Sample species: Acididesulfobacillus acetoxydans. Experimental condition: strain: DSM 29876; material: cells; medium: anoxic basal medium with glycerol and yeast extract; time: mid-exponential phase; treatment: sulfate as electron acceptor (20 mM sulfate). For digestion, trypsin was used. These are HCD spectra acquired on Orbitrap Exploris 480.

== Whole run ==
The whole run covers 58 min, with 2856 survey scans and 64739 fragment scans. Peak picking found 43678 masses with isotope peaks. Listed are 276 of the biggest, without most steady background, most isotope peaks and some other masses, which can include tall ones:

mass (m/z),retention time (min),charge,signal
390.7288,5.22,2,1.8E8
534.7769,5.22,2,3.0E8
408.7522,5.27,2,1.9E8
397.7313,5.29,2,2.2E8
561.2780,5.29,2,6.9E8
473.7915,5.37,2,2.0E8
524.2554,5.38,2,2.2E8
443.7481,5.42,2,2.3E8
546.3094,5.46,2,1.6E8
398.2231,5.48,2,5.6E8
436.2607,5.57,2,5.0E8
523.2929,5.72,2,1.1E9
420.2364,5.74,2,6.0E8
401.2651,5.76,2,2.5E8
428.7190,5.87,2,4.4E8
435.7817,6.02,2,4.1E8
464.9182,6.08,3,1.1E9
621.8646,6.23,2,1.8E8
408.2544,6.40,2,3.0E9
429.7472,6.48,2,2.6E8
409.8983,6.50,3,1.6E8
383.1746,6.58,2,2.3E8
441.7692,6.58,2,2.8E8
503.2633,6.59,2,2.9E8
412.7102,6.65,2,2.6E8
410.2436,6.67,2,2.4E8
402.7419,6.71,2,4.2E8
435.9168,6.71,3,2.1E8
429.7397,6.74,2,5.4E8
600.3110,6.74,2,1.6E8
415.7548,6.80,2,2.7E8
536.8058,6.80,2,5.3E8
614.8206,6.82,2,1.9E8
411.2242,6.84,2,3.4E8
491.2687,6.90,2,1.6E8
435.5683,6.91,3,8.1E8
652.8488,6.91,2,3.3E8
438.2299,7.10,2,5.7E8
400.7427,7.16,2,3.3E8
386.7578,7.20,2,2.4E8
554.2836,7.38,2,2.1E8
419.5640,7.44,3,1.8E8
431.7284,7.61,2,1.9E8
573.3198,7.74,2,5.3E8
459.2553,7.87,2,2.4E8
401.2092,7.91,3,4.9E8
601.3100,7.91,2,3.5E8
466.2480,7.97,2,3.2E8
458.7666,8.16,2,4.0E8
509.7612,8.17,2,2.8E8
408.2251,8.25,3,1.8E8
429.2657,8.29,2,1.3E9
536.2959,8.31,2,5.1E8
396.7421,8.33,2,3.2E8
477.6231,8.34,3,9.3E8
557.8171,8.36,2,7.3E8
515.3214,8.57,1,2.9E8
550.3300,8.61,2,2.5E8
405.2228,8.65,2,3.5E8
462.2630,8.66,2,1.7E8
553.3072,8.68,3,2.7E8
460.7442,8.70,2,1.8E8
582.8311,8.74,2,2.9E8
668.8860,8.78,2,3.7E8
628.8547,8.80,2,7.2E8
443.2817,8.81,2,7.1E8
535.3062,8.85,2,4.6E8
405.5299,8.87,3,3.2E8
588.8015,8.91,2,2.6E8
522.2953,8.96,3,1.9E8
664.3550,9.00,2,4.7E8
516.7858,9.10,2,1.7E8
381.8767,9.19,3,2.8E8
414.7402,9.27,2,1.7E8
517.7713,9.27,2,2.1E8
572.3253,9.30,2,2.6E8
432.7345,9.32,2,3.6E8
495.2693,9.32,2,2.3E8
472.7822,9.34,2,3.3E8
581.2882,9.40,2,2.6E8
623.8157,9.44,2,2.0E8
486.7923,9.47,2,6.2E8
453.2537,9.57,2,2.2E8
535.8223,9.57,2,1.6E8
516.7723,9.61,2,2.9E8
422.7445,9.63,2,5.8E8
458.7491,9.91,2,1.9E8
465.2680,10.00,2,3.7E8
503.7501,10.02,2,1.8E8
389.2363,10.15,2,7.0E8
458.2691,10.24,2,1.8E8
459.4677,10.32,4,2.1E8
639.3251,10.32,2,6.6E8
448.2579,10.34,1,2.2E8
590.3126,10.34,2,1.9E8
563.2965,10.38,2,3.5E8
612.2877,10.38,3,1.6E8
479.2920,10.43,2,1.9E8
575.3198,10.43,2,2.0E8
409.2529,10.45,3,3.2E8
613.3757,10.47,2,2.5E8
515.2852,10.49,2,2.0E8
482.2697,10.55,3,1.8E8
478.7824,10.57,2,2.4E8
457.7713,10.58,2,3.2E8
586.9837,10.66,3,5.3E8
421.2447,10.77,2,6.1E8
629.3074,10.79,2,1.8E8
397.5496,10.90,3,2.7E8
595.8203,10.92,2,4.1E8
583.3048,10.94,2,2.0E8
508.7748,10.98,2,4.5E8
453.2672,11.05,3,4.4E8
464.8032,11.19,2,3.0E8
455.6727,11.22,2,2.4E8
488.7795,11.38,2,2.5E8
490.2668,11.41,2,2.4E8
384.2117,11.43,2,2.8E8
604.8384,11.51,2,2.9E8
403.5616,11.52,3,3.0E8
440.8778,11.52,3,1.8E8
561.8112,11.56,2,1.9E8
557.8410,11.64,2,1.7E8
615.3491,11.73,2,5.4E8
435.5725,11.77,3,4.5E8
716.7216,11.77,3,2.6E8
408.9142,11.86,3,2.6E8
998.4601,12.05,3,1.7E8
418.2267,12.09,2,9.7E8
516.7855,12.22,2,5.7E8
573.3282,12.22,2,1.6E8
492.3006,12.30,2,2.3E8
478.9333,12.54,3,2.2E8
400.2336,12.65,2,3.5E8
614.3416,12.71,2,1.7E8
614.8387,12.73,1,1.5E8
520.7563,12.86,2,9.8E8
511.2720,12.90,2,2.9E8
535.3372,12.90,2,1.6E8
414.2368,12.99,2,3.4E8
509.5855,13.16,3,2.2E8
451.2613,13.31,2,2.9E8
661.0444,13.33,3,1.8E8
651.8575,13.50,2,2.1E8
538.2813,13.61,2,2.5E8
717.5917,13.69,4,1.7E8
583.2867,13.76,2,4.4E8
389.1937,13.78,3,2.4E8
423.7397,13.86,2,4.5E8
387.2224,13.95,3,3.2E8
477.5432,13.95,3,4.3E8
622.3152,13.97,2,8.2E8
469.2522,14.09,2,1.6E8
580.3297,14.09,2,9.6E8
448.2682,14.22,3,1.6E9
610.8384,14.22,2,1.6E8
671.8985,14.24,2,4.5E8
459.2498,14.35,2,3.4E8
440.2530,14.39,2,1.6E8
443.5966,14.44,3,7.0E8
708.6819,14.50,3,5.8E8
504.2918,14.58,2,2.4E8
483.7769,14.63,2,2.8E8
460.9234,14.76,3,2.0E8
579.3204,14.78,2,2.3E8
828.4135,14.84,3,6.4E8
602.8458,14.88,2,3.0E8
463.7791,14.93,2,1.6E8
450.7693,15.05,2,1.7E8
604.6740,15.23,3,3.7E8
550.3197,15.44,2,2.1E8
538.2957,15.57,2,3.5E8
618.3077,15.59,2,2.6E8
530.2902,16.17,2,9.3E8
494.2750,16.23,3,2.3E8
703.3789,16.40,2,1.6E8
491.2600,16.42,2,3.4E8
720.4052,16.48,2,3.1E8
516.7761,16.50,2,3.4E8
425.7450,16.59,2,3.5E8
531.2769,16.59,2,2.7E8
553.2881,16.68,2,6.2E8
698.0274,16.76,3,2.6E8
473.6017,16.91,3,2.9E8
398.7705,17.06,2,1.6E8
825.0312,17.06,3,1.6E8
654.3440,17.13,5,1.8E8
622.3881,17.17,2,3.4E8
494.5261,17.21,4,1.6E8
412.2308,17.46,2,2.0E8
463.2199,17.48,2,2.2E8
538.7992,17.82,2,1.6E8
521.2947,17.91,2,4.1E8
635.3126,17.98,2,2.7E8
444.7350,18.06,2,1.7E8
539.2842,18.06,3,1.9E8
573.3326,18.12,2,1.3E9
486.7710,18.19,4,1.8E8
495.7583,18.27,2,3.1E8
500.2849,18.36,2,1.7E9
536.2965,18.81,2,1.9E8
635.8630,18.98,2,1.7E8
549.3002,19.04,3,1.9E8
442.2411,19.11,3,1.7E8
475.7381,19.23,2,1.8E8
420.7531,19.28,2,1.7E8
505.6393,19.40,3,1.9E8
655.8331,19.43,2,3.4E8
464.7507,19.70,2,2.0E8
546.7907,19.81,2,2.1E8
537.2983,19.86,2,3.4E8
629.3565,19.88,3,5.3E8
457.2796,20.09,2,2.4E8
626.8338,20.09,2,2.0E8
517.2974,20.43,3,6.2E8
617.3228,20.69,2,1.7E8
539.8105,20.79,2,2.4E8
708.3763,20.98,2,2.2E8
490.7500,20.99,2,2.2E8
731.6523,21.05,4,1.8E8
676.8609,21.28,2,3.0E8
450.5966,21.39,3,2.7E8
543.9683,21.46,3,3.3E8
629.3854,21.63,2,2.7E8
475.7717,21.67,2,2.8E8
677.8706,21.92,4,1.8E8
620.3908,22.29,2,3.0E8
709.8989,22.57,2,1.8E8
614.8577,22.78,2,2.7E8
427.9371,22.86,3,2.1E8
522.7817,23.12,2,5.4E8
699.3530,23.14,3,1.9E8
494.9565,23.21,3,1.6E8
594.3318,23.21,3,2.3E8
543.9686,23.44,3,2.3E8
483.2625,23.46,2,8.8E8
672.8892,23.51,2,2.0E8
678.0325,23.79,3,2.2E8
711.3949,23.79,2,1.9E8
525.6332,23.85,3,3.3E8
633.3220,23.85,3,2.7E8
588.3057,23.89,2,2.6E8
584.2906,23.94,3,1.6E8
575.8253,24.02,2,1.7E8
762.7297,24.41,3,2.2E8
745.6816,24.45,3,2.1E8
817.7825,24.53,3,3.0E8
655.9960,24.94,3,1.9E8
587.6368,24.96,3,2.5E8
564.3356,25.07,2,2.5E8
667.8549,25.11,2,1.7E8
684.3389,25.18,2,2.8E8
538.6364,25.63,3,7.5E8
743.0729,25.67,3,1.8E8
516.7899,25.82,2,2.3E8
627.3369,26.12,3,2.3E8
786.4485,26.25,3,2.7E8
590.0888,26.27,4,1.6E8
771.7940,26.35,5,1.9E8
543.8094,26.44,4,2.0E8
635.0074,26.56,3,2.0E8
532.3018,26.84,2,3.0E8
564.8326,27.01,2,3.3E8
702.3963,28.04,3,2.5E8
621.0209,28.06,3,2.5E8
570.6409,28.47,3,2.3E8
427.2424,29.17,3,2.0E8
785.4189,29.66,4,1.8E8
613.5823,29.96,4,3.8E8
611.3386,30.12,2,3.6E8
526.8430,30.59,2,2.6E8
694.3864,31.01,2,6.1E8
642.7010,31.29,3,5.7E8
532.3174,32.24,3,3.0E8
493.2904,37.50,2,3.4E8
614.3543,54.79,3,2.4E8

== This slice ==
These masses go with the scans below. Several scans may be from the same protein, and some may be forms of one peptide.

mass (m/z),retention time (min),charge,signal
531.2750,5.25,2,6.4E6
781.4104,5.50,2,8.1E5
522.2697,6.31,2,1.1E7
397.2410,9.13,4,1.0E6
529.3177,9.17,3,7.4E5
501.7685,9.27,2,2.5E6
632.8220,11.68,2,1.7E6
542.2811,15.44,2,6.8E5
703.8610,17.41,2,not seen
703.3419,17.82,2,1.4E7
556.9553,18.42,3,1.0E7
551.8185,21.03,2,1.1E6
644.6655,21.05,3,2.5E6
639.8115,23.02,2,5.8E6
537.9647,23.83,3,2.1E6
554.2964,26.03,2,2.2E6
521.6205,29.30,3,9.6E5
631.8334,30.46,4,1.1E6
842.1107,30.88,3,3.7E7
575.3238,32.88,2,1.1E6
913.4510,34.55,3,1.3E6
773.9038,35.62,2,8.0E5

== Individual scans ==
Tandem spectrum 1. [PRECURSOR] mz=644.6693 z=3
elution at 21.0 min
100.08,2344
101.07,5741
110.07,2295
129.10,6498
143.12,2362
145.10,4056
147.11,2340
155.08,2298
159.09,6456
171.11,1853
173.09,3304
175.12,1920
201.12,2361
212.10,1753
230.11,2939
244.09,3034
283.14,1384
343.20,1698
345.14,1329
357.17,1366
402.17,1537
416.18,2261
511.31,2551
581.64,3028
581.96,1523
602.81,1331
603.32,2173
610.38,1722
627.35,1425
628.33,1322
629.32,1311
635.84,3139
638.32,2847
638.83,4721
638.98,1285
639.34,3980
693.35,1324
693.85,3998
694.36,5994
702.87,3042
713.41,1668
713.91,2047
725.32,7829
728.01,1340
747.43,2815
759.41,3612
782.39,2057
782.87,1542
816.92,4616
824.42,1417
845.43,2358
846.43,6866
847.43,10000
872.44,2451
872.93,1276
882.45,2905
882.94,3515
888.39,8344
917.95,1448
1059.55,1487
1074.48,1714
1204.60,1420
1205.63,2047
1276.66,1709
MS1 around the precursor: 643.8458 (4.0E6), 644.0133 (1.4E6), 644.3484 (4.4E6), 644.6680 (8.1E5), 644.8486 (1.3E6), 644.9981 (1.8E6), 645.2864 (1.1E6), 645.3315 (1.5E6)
ID: ATQDIQAGDWVHVHNLK - 90%
From: SAF domain (DEACI_0051, A0A8S0Y4K8)
Peak annotations: 147.11 y1, 511.31 y4, 610.38 y5, 747.43 y6, 1204.60 y10, 602.81 y10²⁺, 173.09 b2, 416.18 b4, 129.10 y1-H2O, 629.32 y11-H2O²⁺, 693.35 y12-H2O²⁺, 693.85 y12-NH3²⁺, 155.08 b2-H2O, 283.14 b3-H2O, 145.10 a2, 638.98 parent-NH3³⁺, 244.09 int. AGD, 345.14 int. TQD, 101.07 Imm-Q, 110.07 Imm-H, 159.09 Imm-W, 694.36 y12-NH3²⁺+i

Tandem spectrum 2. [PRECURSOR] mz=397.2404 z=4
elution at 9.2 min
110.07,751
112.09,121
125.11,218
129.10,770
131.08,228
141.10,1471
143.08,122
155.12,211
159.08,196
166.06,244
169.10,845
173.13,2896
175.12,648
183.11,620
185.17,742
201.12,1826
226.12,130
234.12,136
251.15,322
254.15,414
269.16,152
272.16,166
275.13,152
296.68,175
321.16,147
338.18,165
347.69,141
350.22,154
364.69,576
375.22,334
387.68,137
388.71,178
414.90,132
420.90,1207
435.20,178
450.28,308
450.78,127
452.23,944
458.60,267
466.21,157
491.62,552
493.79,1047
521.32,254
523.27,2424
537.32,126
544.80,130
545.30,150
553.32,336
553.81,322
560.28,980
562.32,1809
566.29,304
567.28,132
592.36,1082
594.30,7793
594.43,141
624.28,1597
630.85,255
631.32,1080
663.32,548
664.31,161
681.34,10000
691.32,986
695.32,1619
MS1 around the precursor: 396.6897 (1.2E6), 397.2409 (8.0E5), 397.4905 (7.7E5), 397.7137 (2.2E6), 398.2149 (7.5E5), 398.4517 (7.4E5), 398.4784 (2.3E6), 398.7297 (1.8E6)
ID: IVIHHSASPTVLRR - 99%
From: Animal peptidoglycan recognition proteins homologous to Bacteriophage T3 lysozyme (DEACI_2075, A0A8S0VYL6)
Peak annotations: 175.12 y1, 450.28 y8²⁺, 493.79 y9²⁺, 562.32 y10²⁺, 375.22 y10³⁺, 630.85 y11²⁺, 420.90 y11³⁺, 458.60 y12³⁺, 491.62 y13³⁺, 553.32 y10-H2O²⁺, 553.81 y10-NH3²⁺, 185.17 a2, 110.07 Imm-H, 112.09 Imm-R-NH3
Likely co-fragmented peptide: LSAANYR (2+, m/z 397.71): 201.12 b2, 272.16 b3, 452.23 y3, 523.27 y4, 594.30 y5, 681.34 y6

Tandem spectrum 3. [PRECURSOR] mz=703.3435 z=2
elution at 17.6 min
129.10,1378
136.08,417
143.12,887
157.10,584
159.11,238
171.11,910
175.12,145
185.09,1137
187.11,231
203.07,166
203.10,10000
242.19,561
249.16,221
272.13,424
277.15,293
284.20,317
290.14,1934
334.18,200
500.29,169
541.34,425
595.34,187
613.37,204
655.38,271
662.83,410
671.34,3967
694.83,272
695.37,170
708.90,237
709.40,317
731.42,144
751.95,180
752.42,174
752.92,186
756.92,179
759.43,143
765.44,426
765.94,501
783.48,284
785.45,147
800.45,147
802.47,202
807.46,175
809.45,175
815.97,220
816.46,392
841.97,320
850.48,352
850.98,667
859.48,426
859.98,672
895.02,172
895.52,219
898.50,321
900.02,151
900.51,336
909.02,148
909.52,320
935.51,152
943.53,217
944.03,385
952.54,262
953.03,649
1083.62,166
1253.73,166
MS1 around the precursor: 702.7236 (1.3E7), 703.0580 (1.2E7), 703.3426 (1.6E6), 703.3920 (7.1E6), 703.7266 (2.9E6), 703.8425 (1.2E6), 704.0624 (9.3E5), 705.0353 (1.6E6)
ID: unknown

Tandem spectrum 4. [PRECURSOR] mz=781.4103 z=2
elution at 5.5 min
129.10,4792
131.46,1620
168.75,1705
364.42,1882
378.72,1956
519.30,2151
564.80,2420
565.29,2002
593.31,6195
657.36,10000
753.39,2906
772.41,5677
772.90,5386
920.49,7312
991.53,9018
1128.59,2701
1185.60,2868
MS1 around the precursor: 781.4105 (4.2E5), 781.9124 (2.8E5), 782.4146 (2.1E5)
ID: TFKGHAGSEKSSGLR - 90%
From: Small ribosomal subunit protein uS19 (rpsS, A0A8S0Y1Z7)
Peak annotations: 519.30 y5, 920.49 y9, 991.53 y10, 1128.59 y11, 564.80 y11²⁺, 1185.60 y12, 593.31 y12²⁺, 657.36 y13²⁺, 772.41 parent-H2O²⁺, 772.90 parent-NH3²⁺

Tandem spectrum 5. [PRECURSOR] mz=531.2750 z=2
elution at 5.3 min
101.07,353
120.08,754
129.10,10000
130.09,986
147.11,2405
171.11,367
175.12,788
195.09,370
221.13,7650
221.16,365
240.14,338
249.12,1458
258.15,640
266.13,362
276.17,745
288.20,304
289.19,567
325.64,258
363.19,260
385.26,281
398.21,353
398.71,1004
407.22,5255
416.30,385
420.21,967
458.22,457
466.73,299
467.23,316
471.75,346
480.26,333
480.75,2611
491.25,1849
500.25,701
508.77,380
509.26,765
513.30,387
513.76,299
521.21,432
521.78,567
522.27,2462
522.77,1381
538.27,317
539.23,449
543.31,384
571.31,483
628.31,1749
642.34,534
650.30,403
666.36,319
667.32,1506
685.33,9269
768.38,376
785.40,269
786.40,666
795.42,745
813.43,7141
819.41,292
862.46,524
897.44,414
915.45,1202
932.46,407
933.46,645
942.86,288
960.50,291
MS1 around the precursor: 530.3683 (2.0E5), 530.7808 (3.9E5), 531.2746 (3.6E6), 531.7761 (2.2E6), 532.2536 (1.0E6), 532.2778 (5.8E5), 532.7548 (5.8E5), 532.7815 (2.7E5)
Relative to scan 4, the neutral mass is about 500.27 Da lighter. Shifted by that mass, divided by the ion's charge: scan 4's y9 to 420.21 (y4 here), y10 to 491.25 (y5 here), y11 to 628.31 (y6 here), y12 to 685.33 (y7 here), y13²⁺ to 407.22 (y8²⁺ here).
ID: TFKGHAGSEK - 99%
From: Small ribosomal subunit protein uS19 (rpsS, A0A8S0Y1Z7)
Peak annotations: 147.11 y1, 363.19 y3, 420.21 y4, 491.25 y5, 628.31 y6, 685.33 y7, 813.43 y8, 407.22 y8²⁺, 960.50 y9, 480.75 y9²⁺, 249.12 b2, 571.31 b5, 642.34 b6, 786.40 b8, 915.45 b9, 458.22 b9²⁺, 129.10 y1-H2O, 130.09 y1-NH3, 258.15 y2-H2O, 667.32 y7-H2O, 795.42 y8-H2O, 398.21 y8-H2O²⁺, 398.71 y8-NH3²⁺, 471.75 y9-H2O²⁺, 768.38 b8-H2O, 897.44 b9-H2O, 221.13 a2, 543.31 a5, 522.27 parent-H2O²⁺, 522.77 parent-NH3²⁺, 195.09 int. GH, 266.13 int. GHA, 276.17 int. FK, 120.08 Imm-F

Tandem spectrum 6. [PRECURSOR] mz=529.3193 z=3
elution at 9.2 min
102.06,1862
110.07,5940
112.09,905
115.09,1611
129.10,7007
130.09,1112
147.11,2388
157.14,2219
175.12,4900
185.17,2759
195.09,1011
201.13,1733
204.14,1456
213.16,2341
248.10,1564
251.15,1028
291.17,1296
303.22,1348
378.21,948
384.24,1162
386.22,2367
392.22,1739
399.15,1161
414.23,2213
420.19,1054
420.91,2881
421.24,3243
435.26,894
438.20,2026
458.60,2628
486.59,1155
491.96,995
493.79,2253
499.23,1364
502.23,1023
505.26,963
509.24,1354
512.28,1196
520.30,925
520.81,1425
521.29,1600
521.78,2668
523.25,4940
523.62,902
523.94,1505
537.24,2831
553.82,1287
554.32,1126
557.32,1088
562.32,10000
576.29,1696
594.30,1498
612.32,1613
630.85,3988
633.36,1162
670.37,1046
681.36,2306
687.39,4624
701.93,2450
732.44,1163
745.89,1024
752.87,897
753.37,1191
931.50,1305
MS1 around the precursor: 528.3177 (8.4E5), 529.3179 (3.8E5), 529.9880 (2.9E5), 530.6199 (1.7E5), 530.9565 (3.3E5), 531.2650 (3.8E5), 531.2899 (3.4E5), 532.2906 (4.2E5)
The same neutral mass as scan 2, in a different charge state and at about the same time. The peaks in common include that scan's y1, y9²⁺, y10²⁺, y11²⁺, y11³⁺ and y12³⁺.
ID: IVIHHSASPTVLRR - 90%
From: Animal peptidoglycan recognition proteins homologous to Bacteriophage T3 lysozyme (DEACI_2075, A0A8S0VYL6)
Peak annotations: 175.12 y1, 493.79 y9²⁺, 562.32 y10²⁺, 630.85 y11²⁺, 420.91 y11³⁺, 458.60 y12³⁺, 213.16 b2, 687.39 b6, 414.23 b8-H2O²⁺, 185.17 a2, 110.07 Imm-H, 112.09 Imm-R-NH3, 421.24 y11³⁺+i

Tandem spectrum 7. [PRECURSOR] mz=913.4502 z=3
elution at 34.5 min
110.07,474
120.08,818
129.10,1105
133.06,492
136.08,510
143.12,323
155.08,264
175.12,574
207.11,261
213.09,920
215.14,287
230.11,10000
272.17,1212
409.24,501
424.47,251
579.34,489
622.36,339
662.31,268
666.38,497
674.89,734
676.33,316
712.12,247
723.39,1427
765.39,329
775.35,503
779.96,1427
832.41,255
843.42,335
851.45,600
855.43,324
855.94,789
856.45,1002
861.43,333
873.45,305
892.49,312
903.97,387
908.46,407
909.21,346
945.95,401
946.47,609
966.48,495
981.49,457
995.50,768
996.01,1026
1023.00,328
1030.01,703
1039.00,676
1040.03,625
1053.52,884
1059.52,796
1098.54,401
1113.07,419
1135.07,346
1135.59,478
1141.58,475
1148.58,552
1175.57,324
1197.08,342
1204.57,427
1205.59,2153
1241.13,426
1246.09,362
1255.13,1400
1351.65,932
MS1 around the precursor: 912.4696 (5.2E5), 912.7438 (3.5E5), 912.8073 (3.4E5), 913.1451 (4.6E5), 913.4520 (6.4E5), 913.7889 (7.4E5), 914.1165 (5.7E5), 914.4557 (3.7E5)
ID: GGPEYRDGKLMFPGGTGLGVSFADVPN - 90%
From: Dipeptide epimerase (DEACI_1991, A0A8S0XYP6)
Peak annotations: 133.06 y1, 230.11 y2, 662.31 y6, 1040.03 y21²⁺, 775.35 b7, 1204.57 b11, 1351.65 b12, 676.33 b12²⁺, 832.41 b16²⁺, 945.95 b19²⁺, 995.50 b20²⁺, 1039.00 b21²⁺, 1205.59 b24²⁺, 1255.13 b25²⁺, 213.09 y2-NH3, 908.46 b18-H2O²⁺, 1030.01 b21-H2O²⁺, 1197.08 b24-NH3²⁺, 1246.09 b25-H2O²⁺, 155.08 int. GP, 120.08 Imm-F, 136.08 Imm-Y, 996.01 b20²⁺+i

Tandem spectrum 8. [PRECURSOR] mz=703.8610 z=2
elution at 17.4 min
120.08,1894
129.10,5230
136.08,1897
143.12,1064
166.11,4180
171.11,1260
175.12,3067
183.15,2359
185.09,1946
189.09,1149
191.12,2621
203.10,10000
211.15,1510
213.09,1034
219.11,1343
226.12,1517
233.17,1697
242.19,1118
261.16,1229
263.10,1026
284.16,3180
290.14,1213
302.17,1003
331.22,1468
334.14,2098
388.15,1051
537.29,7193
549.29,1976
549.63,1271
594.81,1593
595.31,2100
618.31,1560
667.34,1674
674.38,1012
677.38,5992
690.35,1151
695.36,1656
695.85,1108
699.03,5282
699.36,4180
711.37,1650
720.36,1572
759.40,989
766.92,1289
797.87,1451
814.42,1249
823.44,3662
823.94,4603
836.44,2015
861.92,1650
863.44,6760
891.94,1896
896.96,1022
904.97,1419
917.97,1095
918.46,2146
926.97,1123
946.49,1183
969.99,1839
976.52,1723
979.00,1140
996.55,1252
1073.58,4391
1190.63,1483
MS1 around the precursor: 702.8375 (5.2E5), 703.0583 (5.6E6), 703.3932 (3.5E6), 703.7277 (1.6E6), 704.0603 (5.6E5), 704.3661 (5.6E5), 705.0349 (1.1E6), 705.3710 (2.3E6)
ID: AFDPIGEPNYRK - 90%
From: UDP-glucose 6-dehydrogenase (DEACI_2094, A0A8S0WR88)
Peak annotations: 677.38 y5, 863.44 y7, 976.52 y8, 1073.58 y9, 537.29 y9²⁺, 594.81 y10²⁺, 219.11 b2, 334.14 b3, 129.10 y1-H2O, 191.12 a2, 120.08 Imm-F, 136.08 Imm-Y, 595.31 y10²⁺+i

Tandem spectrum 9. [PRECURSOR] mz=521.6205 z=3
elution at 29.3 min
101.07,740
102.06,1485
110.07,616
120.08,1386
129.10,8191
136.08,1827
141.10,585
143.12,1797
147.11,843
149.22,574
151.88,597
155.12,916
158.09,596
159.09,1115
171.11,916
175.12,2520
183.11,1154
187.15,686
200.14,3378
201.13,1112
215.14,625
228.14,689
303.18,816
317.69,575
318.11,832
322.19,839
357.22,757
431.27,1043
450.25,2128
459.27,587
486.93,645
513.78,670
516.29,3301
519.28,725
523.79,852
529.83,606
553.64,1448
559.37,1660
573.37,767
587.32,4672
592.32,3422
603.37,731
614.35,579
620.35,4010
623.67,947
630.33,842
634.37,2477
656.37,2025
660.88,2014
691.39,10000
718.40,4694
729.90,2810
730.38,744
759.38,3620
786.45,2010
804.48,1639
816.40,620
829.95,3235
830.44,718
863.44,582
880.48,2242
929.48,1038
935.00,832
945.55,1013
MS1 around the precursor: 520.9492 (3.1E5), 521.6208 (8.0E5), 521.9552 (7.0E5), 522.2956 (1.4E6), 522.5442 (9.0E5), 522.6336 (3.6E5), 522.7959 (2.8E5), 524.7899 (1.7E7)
ID: LKDMAAELGIAQFR - 99%
From: Nicotinate phosphoribosyltransferase/nicotinate-nucleotide diphosphorylase (Carboxylating) (DEACI_1571, A0A8S0W2R7)
Peak annotations: 175.12 y1, 322.19 y2, 450.25 y3, 634.37 y5, 317.69 y5²⁺, 691.39 y6, 804.48 y7, 357.22 b3, 630.33 b6, 759.38 b7, 929.48 b9, 158.09 y1-NH3, 318.11 int. DMA, 101.07 Imm-Q, 102.06 Imm-E, 120.08 Imm-F

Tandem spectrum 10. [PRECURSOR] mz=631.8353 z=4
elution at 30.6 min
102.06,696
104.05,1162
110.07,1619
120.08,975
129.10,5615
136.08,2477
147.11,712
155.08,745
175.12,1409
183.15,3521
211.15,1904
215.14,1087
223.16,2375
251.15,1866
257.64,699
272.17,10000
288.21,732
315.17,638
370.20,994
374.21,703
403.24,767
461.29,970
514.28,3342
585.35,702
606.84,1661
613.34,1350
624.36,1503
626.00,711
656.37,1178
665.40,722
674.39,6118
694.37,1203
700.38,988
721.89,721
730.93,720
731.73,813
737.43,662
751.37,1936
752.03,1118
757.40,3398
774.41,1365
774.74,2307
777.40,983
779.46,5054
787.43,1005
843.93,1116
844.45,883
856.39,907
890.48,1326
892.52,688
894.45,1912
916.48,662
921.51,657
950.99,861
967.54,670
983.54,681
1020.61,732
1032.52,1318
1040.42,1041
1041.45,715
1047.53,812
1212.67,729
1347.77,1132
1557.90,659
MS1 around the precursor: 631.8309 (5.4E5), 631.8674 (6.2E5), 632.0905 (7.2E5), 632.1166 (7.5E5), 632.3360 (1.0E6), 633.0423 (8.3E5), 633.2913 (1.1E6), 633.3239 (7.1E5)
ID: HIPIYLTEDMVGHKLGEFAPTR - 98%
From: Small ribosomal subunit protein uS19 (rpsS, A0A8S0Y1Z7)
Peak annotations: 175.12 y1, 777.40 y7, 890.48 y8, 1212.67 y11, 606.84 y11²⁺, 656.37 y12²⁺, 721.89 y13²⁺, 843.93 y15²⁺, 894.45 y16²⁺, 950.99 y17²⁺, 1032.52 y18²⁺, 251.15 b2, 461.29 b4, 624.36 b5, 737.43 b6, 967.54 b8, 694.37 b18³⁺, 223.16 a2, 374.21 int. PIY, 102.06 Imm-E, 104.05 Imm-M, 110.07 Imm-H, 120.08 Imm-F, 136.08 Imm-Y

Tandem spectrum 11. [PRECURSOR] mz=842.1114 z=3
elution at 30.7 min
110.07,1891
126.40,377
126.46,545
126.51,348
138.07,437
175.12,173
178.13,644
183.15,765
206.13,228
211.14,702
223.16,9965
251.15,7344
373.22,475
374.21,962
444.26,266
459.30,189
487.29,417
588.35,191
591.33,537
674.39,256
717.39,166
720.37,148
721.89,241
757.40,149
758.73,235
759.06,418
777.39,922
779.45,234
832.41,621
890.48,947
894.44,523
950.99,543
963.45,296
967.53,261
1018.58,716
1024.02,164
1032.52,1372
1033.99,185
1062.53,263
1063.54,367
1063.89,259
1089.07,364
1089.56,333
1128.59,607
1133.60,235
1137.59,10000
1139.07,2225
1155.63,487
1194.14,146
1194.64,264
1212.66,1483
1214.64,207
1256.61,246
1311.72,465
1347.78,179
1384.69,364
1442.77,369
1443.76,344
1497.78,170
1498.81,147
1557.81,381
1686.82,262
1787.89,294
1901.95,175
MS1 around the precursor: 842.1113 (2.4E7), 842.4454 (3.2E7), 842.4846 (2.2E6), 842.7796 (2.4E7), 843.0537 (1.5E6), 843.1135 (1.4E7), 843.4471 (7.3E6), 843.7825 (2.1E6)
Same neutral mass as scan 10, in a different charge state and at about the same time. The peaks in common include that scan's y1, y7, y8, y11, y13²⁺, y16²⁺, y17²⁺ and y18²⁺.
ID: HIPIYLTEDMVGHKLGEFAPTR - 99%
From: Small ribosomal subunit protein uS19 (rpsS, A0A8S0Y1Z7)
Peak annotations: 175.12 y1, 373.22 y3, 444.26 y4, 591.33 y5, 720.37 y6, 777.39 y7, 890.48 y8, 1018.58 y9, 1155.63 y10, 1212.66 y11, 1311.72 y12, 1442.77 y13, 721.89 y13²⁺, 1557.81 y14, 1686.82 y15, 1787.89 y16, 894.44 y16²⁺, 950.99 y17²⁺, 1032.52 y18²⁺, 1089.07 y19²⁺, 1137.59 y20²⁺, 758.73 y20³⁺, 1194.14 y21²⁺, 251.15 b2, 967.53 b8, 1194.64 y11-H2O, 1024.02 y18-NH3²⁺, 1128.59 y20-H2O²⁺, 223.16 a2, 183.15 int. IP-CO, 211.14 int. IP, 374.21 int. PIY, 487.29 int. IPIY, 110.07 Imm-H

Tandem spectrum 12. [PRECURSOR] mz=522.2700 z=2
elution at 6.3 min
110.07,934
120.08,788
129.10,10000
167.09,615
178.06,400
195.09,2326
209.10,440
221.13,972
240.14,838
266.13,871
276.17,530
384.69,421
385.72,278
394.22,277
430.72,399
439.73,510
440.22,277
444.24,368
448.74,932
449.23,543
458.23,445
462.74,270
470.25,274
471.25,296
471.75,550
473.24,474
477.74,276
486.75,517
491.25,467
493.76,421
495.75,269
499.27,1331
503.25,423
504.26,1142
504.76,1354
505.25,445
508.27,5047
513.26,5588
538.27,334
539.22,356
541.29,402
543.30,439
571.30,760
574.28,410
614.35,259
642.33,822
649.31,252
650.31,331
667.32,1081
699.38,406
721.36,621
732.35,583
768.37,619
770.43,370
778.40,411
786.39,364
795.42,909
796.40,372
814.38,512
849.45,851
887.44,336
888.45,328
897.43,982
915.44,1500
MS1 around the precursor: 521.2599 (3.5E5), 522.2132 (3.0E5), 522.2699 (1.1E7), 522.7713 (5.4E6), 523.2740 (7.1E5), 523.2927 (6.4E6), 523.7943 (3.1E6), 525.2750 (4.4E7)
ID: not identified

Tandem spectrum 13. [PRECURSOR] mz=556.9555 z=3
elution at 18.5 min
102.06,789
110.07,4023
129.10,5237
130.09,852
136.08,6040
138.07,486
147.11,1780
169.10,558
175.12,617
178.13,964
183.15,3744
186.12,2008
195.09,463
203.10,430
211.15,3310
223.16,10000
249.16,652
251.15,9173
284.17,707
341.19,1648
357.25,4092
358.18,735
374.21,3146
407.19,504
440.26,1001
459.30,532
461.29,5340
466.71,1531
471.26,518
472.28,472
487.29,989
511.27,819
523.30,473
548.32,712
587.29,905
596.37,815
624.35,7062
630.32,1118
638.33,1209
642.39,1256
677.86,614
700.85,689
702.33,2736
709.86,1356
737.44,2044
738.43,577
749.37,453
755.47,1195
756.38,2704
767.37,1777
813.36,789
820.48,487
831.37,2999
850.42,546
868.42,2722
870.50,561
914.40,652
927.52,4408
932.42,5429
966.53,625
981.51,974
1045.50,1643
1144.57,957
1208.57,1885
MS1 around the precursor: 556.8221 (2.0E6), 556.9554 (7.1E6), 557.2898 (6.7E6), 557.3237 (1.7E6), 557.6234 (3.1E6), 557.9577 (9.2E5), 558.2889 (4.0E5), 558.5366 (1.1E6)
Compared with scan 10, this peptide measures about 855.47 Da lighter. The peaks in common include that scan's b2, b4, b5 and b6. Shifted by that mass, divided by the ion's charge: scan 10's y16²⁺ to 466.71 (y8²⁺ here).
ID: HIPIYLTEDM(ox)VGHK - 99%
From: Small ribosomal subunit protein uS19 (rpsS, A0A8S0Y1Z7)
Peak annotations: 147.11 y1, 284.17 y2, 341.19 y3, 440.26 y4, 587.29 y5, 702.33 y6, 831.37 y7, 932.42 y8, 466.71 y8²⁺, 1045.50 y9, 1208.57 y10, 709.86 y12²⁺, 511.27 y13³⁺, 251.15 b2, 461.29 b4, 624.35 b5, 737.44 b6, 129.10 y1-H2O, 130.09 y1-NH3, 523.30 y5-CH4SO, 638.33 y6-CH4SO, 767.37 y7-CH4SO, 813.36 y7-H2O, 407.19 y7-H2O²⁺, 868.42 y8-CH4SO, 914.40 y8-H2O, 981.51 y9-CH4SO, 1144.57 y10-CH4SO, 677.86 y12-CH4SO²⁺, 700.85 y12-H2O²⁺, 820.48 b7-H2O, 223.16 a2, 183.15 int. IP-CO, 195.09 int. GH, 211.15 int. IP, 374.21 int. PIY, 487.29 int. IPIY, 102.06 Imm-E, 110.07 Imm-H, 136.08 Imm-Y
Likely co-fragmented peptide: GKGDLGLDPLK (2+, m/z 556.82): 186.12 b2, 357.25 y3, 471.26 b5, 472.28 y4, 642.39 y6, 755.47 y7, 870.50 y8, 927.52 y9, 966.53 b10

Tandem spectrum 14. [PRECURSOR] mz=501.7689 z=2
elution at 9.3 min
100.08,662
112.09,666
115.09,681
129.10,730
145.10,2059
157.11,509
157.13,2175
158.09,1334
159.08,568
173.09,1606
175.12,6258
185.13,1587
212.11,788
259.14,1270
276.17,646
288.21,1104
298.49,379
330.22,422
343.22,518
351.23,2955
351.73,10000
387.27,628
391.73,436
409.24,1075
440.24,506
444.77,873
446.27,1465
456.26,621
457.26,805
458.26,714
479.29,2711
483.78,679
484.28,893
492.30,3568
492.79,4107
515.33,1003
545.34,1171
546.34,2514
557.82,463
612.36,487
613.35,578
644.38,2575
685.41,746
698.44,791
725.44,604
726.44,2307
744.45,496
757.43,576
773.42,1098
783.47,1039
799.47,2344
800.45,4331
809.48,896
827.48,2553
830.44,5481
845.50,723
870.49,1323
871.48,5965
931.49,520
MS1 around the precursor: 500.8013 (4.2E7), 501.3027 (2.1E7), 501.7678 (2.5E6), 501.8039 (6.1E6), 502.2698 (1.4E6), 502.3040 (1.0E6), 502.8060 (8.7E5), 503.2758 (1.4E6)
ID: ATGEEQVIR - 99%
From: MmgE/PrpD family (DEACI_1698, A0A8S0X7F0)
Peak annotations: 175.12 y1, 288.21 y2, 387.27 y3, 515.33 y4, 644.38 y5, 773.42 y6, 830.44 y7, 931.49 y8, 173.09 b2, 157.11 y1-H2O, 158.09 y1-NH3, 212.11 b3-H2O, 145.10 a2, 112.09 Imm-R-NH3
Likely co-fragmented peptide: IADRVGITR (2+, m/z 500.80): 185.13 b2, 276.17 y2, 446.27 y4, 456.26 b4, 545.34 y5, 725.44 b7

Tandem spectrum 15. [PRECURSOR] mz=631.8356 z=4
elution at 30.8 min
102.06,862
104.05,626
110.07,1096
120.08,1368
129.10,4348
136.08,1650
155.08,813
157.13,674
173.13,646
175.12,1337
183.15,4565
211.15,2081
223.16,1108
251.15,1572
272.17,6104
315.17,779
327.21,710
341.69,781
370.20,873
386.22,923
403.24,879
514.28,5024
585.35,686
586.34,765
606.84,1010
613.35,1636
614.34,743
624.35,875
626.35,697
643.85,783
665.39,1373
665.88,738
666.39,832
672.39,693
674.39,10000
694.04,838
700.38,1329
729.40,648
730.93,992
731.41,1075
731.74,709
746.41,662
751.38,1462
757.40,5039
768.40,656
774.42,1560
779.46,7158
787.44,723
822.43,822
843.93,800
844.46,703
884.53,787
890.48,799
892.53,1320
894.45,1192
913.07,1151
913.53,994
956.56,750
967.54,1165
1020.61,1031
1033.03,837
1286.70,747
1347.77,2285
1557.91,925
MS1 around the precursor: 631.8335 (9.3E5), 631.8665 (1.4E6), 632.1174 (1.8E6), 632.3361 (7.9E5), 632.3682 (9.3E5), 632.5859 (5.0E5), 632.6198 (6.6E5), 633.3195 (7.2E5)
The same neutral mass as scan 11, at another charge and at about the same time. Shared peaks include scan 11's b2, b8, y1, y8 and y16²⁺.
ID: HIPIYLTEDMVGHKLGEFAPTR - 90%
From: Small ribosomal subunit protein uS19 (rpsS, A0A8S0Y1Z7)
Peak annotations: 175.12 y1, 890.48 y8, 606.84 y11²⁺, 843.93 y15²⁺, 894.45 y16²⁺, 251.15 b2, 624.35 b5, 967.54 b8, 223.16 a2, 102.06 Imm-E, 104.05 Imm-M, 110.07 Imm-H, 120.08 Imm-F, 136.08 Imm-Y

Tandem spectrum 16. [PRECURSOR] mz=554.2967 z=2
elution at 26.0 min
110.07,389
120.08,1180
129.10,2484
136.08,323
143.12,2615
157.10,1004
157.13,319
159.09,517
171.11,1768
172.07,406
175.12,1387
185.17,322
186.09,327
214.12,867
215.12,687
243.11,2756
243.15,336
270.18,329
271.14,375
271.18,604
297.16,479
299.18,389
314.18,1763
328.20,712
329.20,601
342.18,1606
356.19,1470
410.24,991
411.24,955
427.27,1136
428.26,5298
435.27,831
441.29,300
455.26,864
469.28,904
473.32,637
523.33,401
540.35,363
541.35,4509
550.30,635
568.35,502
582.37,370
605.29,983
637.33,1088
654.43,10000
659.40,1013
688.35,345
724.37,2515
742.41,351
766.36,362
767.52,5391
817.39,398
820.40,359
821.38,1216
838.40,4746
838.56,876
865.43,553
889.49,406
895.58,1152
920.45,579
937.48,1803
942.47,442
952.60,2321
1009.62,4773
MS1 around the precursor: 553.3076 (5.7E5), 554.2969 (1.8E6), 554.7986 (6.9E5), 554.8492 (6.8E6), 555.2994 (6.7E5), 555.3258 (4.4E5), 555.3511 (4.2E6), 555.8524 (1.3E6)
ID: GLVNSSDFLR - 99%
From: Phosphate acetyltransferase (DEACI_0618, A0A8S0WEB2)
Peak annotations: 175.12 y1, 435.27 y3, 550.30 y4, 637.33 y5, 724.37 y6, 937.48 y8, 171.11 b2, 270.18 b3, 271.18 y2-NH3, 821.38 y7-NH3, 920.45 y8-NH3, 143.12 a2, 120.08 Imm-F
Likely co-fragmented peptide: VGGGAILLPGVR (2+, m/z 554.85): 157.10 b2, 214.12 b3, 271.14 b4, 342.18 b5, 428.26 y4, 455.26 b6, 541.35 y5, 568.35 b7, 654.43 y6, 767.52 y7, 895.58 y9, 952.60 y10, 1009.62 y11

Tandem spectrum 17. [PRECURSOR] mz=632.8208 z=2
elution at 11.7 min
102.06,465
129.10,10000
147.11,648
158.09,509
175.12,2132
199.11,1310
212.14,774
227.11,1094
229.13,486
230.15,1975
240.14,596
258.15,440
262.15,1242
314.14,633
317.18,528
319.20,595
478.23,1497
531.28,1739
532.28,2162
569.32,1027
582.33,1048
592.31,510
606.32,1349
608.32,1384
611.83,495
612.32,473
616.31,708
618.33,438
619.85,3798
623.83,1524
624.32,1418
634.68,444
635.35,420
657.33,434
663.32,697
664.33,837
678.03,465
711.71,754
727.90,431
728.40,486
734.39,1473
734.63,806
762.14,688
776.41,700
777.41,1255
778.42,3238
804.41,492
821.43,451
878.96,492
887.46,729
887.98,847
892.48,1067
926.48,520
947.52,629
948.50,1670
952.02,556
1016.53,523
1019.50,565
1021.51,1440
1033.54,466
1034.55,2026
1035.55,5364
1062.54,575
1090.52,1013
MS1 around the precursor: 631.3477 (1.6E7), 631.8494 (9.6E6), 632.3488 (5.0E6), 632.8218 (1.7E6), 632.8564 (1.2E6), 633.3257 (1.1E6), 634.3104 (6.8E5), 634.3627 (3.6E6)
ID: SRENGIFSGAAR - 90%
From: Nicotinate phosphoribosyltransferase/nicotinate-nucleotide diphosphorylase (Carboxylating) (DEACI_1571, A0A8S0W2R7)
Peak annotations: 175.12 y1, 608.32 y6, 778.42 y8, 1021.51 y10, 657.33 b6, 804.41 b7, 1019.50 b10, 1090.52 b11, 158.09 y1-NH3, 229.13 y2-NH3, 227.11 b2-NH3, 776.41 a7, 1062.54 a11, 624.32 parent-NH3²⁺, 102.06 Imm-E

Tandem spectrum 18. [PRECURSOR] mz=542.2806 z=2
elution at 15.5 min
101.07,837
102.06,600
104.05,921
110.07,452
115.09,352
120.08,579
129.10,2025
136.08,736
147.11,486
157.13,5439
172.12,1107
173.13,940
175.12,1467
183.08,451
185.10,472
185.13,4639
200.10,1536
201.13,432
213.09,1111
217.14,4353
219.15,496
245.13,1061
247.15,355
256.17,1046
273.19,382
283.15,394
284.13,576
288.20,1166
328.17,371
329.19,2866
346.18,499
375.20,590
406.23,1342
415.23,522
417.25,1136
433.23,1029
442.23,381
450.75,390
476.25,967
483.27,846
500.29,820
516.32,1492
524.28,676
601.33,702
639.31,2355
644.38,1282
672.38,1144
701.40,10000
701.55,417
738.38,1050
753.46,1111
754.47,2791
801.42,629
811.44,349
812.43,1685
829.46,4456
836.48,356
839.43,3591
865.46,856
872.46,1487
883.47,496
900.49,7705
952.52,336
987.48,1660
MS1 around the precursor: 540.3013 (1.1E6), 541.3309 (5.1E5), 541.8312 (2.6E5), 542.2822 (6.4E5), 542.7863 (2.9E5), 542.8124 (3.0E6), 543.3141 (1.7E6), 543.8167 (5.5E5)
ID: MITVYTGNGK - 99%
From: Cob(I)alamin adenosyltransferase (DEACI_2583, A0A8S0WGI3)
Peak annotations: 147.11 y1, 375.20 y4, 476.25 y5, 639.31 y6, 738.38 y7, 839.43 y8, 952.52 y9, 245.13 b2, 346.18 b3, 129.10 y1-H2O, 328.17 b3-H2O, 217.14 a2, 104.05 Imm-M, 136.08 Imm-Y
Likely co-fragmented peptide: ALAQGQVELR (2+, m/z 542.81): 175.12 y1, 185.13 b2, 256.17 b3, 288.20 y2, 417.25 y3, 516.32 y4, 644.38 y5, 701.40 y6, 829.46 y7, 900.49 y8

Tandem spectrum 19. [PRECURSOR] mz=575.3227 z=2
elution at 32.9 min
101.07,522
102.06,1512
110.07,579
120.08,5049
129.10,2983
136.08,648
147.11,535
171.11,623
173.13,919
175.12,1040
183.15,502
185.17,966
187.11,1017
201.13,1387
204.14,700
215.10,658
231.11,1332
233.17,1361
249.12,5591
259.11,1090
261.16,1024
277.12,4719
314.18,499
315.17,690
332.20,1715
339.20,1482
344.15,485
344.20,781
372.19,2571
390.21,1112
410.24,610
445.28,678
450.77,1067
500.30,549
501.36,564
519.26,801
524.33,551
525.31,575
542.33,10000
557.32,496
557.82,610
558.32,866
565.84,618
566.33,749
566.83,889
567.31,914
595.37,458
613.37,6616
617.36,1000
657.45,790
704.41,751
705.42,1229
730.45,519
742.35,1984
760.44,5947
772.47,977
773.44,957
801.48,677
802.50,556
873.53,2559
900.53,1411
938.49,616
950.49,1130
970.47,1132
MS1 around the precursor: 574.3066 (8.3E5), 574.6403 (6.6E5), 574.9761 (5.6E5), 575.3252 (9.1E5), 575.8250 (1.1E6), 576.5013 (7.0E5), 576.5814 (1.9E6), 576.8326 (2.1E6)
ID: EFLFAPLQGK - 99%
From: Nicotinate phosphoribosyltransferase/nicotinate-nucleotide diphosphorylase (Carboxylating) (DEACI_1571, A0A8S0W2R7)
Peak annotations: 147.11 y1, 204.14 y2, 332.20 y3, 445.28 y4, 542.33 y5, 613.37 y6, 760.44 y7, 873.53 y8, 277.12 b2, 390.21 b3, 129.10 y1-H2O, 187.11 y2-NH3, 314.18 y3-H2O, 315.17 y3-NH3, 525.31 y5-NH3, 259.11 b2-H2O, 372.19 b3-H2O, 519.26 b4-H2O, 102.06 a1, 249.12 a2, 233.17 int. FL-CO, 261.16 int. FL, 339.20 int. PLQ, 410.24 int. APLQ, 101.07 Imm-Q, 120.08 Imm-F

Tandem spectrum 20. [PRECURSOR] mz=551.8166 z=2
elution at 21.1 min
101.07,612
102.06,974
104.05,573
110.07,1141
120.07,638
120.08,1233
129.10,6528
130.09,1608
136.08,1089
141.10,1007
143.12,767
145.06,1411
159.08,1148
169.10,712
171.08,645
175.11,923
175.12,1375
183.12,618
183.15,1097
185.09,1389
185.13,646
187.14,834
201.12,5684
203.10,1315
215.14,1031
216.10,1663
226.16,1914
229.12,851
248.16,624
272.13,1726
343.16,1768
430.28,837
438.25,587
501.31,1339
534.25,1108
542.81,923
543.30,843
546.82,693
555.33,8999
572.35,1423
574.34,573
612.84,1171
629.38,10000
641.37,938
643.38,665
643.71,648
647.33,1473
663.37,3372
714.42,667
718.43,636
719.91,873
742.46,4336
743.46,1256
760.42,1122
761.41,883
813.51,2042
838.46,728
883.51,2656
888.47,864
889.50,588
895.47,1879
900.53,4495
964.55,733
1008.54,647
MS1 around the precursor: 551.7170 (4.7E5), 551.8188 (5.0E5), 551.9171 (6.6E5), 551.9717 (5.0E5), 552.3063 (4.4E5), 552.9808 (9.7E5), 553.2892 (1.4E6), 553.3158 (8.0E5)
ID: TTSALGAALAAR - 99%
From: Cob(I)alamin adenosyltransferase (DEACI_2583, A0A8S0WGI3)
Peak annotations: 175.12 y1, 430.28 y4, 501.31 y5, 572.35 y6, 629.38 y7, 742.46 y8, 813.51 y9, 900.53 y10, 203.10 b2, 555.33 y6-NH3, 883.51 y10-NH3, 185.09 b2-H2O, 272.13 b3-H2O, 343.16 b4-H2O, 175.11 a2, 542.81 parent-H2O²⁺, 543.30 parent-NH3²⁺, 159.08 int. SA, 185.13 int. AL

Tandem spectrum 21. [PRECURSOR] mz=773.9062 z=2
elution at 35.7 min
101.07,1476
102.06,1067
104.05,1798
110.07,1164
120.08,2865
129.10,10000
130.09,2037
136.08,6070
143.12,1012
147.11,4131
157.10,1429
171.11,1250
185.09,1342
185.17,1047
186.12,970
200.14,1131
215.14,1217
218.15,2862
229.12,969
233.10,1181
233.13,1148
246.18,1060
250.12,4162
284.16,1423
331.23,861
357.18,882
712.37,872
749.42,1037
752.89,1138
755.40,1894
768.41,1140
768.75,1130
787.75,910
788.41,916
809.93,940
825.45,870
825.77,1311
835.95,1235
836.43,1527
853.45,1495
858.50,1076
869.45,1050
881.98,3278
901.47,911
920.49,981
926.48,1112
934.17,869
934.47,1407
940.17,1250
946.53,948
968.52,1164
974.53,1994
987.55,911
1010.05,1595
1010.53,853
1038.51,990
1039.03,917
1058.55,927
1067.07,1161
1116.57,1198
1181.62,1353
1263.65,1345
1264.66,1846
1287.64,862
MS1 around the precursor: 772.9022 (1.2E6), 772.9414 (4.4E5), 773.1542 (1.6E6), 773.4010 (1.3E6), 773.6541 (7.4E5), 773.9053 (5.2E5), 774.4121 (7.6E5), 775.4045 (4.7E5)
ID: SPVFEEGVEELIAK - 99%
From: UDP-glucose 6-dehydrogenase (DEACI_2094, A0A8S0WR88)
Peak annotations: 147.11 y1, 218.15 y2, 331.23 y3, 858.50 y8, 987.55 y9, 1116.57 y10, 1263.65 y11, 185.09 b2, 284.16 b3, 129.10 y1-H2O, 130.09 y1-NH3, 200.14 y2-H2O, 157.10 a2, 102.06 Imm-E, 120.08 Imm-F, 1264.66 y11+i

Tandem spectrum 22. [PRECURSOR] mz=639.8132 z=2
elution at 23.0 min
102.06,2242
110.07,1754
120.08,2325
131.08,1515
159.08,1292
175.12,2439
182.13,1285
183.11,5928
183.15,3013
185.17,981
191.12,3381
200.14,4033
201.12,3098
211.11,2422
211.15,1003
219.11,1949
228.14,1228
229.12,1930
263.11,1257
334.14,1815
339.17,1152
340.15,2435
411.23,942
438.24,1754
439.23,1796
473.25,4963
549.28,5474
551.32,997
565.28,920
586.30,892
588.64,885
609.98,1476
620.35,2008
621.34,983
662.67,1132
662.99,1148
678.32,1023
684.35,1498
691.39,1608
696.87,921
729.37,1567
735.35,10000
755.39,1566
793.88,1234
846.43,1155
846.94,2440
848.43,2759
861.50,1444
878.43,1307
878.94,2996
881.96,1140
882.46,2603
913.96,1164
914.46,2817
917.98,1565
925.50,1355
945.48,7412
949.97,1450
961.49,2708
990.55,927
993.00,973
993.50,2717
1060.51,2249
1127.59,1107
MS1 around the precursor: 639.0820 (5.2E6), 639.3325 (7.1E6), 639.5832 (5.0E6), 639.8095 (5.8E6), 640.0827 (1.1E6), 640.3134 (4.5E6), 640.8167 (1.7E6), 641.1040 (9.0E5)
Relative to scan 8, this peptide measures about 128.10 Da lighter. Recurring here: scan 8's b2 and b3. Moved by the same mass, divided by the ion's charge: that scan's y5 to 549.28 (y4 here), y7 to 735.35 (y6 here), y8 to 848.43 (y7 here), y9 to 945.48 (y8 here), y9²⁺ to 473.25 (y8²⁺ here).
ID: AFDPIGEPNYR - 99%
From: UDP-glucose 6-dehydrogenase (DEACI_2094, A0A8S0WR88)
Peak annotations: 175.12 y1, 549.28 y4, 678.32 y5, 735.35 y6, 848.43 y7, 945.48 y8, 473.25 y8²⁺, 1060.51 y9, 219.11 b2, 334.14 b3, 191.12 a2, 102.06 Imm-E, 120.08 Imm-F

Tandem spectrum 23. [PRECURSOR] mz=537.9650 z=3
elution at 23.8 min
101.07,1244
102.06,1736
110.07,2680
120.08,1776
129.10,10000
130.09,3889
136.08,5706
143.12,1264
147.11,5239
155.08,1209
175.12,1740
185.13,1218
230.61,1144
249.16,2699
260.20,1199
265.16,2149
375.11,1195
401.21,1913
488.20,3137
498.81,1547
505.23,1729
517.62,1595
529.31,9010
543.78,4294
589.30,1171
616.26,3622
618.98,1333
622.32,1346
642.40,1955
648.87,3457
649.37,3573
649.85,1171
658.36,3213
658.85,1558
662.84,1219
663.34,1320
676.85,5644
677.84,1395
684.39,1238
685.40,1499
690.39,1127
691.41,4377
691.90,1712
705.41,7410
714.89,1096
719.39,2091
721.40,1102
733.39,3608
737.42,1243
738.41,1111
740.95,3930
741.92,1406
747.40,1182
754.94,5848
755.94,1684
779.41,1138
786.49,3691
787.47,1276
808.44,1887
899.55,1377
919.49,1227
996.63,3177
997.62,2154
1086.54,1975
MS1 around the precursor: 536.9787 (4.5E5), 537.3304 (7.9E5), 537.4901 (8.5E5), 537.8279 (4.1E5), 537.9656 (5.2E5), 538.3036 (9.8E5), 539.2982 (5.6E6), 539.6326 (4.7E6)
ID: unassigned

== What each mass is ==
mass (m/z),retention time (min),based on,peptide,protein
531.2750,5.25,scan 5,TFKGHAGSEK,rpsS
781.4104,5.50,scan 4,TFKGHAGSEKSSGLR,rpsS
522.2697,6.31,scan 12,unlabelled,-
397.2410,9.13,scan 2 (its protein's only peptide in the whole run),IVIHHSASPTVLRR,Animal peptidoglycan recognition proteins homologous to Bacteriophage T3 lysozyme (A0A8S0VYL6) (rests on one peptide)
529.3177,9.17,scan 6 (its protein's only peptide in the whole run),IVIHHSASPTVLRR,Animal peptidoglycan recognition proteins homologous to Bacteriophage T3 lysozyme (A0A8S0VYL6) (rests on one peptide)
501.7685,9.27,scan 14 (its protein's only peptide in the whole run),ATGEEQVIR,MmgE/PrpD family (A0A8S0X7F0) (rests on one peptide)
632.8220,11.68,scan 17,SRENGIFSGAAR,Nicotinate phosphoribosyltransferase/nicotinate-nucleotide diphosphorylase (Carboxylating) (A0A8S0W2R7)
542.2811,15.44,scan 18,MITVYTGNGK,Cob(I)alamin adenosyltransferase (A0A8S0WGI3)
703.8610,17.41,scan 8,AFDPIGEPNYRK,UDP-glucose 6-dehydrogenase (A0A8S0WR88)
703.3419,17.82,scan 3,unlabelled,-
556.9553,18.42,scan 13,HIPIYLTEDM(ox)VGHK,rpsS
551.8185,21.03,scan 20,TTSALGAALAAR,Cob(I)alamin adenosyltransferase (A0A8S0WGI3)
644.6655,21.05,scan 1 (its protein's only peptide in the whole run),ATQDIQAGDWVHVHNLK,SAF domain (A0A8S0Y4K8) (rests on one peptide)
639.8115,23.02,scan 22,AFDPIGEPNYR,UDP-glucose 6-dehydrogenase (A0A8S0WR88)
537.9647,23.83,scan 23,unlabelled,-
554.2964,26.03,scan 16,GLVNSSDFLR,Phosphate acetyltransferase (A0A8S0WEB2)
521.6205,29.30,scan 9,LKDMAAELGIAQFR,Nicotinate phosphoribosyltransferase/nicotinate-nucleotide diphosphorylase (Carboxylating) (A0A8S0W2R7)
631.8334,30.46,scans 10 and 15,HIPIYLTEDMVGHKLGEFAPTR,rpsS
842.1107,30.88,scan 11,HIPIYLTEDMVGHKLGEFAPTR,rpsS
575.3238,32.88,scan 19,EFLFAPLQGK,Nicotinate phosphoribosyltransferase/nicotinate-nucleotide diphosphorylase (Carboxylating) (A0A8S0W2R7)
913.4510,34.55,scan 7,GGPEYRDGKLMFPGGTGLGVSFADVPN,Dipeptide epimerase (A0A8S0XYP6)
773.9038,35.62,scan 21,SPVFEEGVEELIAK,UDP-glucose 6-dehydrogenase (A0A8S0WR88)

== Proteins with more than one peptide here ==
- Scans 4, 5, 10, 11, 13 and 15: 4 peptides of Small ribosomal subunit protein uS19 (rpsS, A0A8S0Y1Z7). These scans cover residues 57-93 of its 93 residues.
- Scans 8, 21 and 22: 3 peptides of UDP-glucose 6-dehydrogenase (DEACI_2094, A0A8S0WR88). These scans cover residues 44-57 and 345-356 of its 461 residues.
- Scans 9, 17 and 19: 3 peptides of Nicotinate phosphoribosyltransferase/nicotinate-nucleotide diphosphorylase (Carboxylating) (DEACI_1571, A0A8S0W2R7). These scans cover residues 5-14 and 22-47 of its 266 residues.
- Scans 18 and 20: 2 peptides of Cob(I)alamin adenosyltransferase (DEACI_2583, A0A8S0WGI3). These scans cover residues 1-10 and 13-24 of its 182 residues.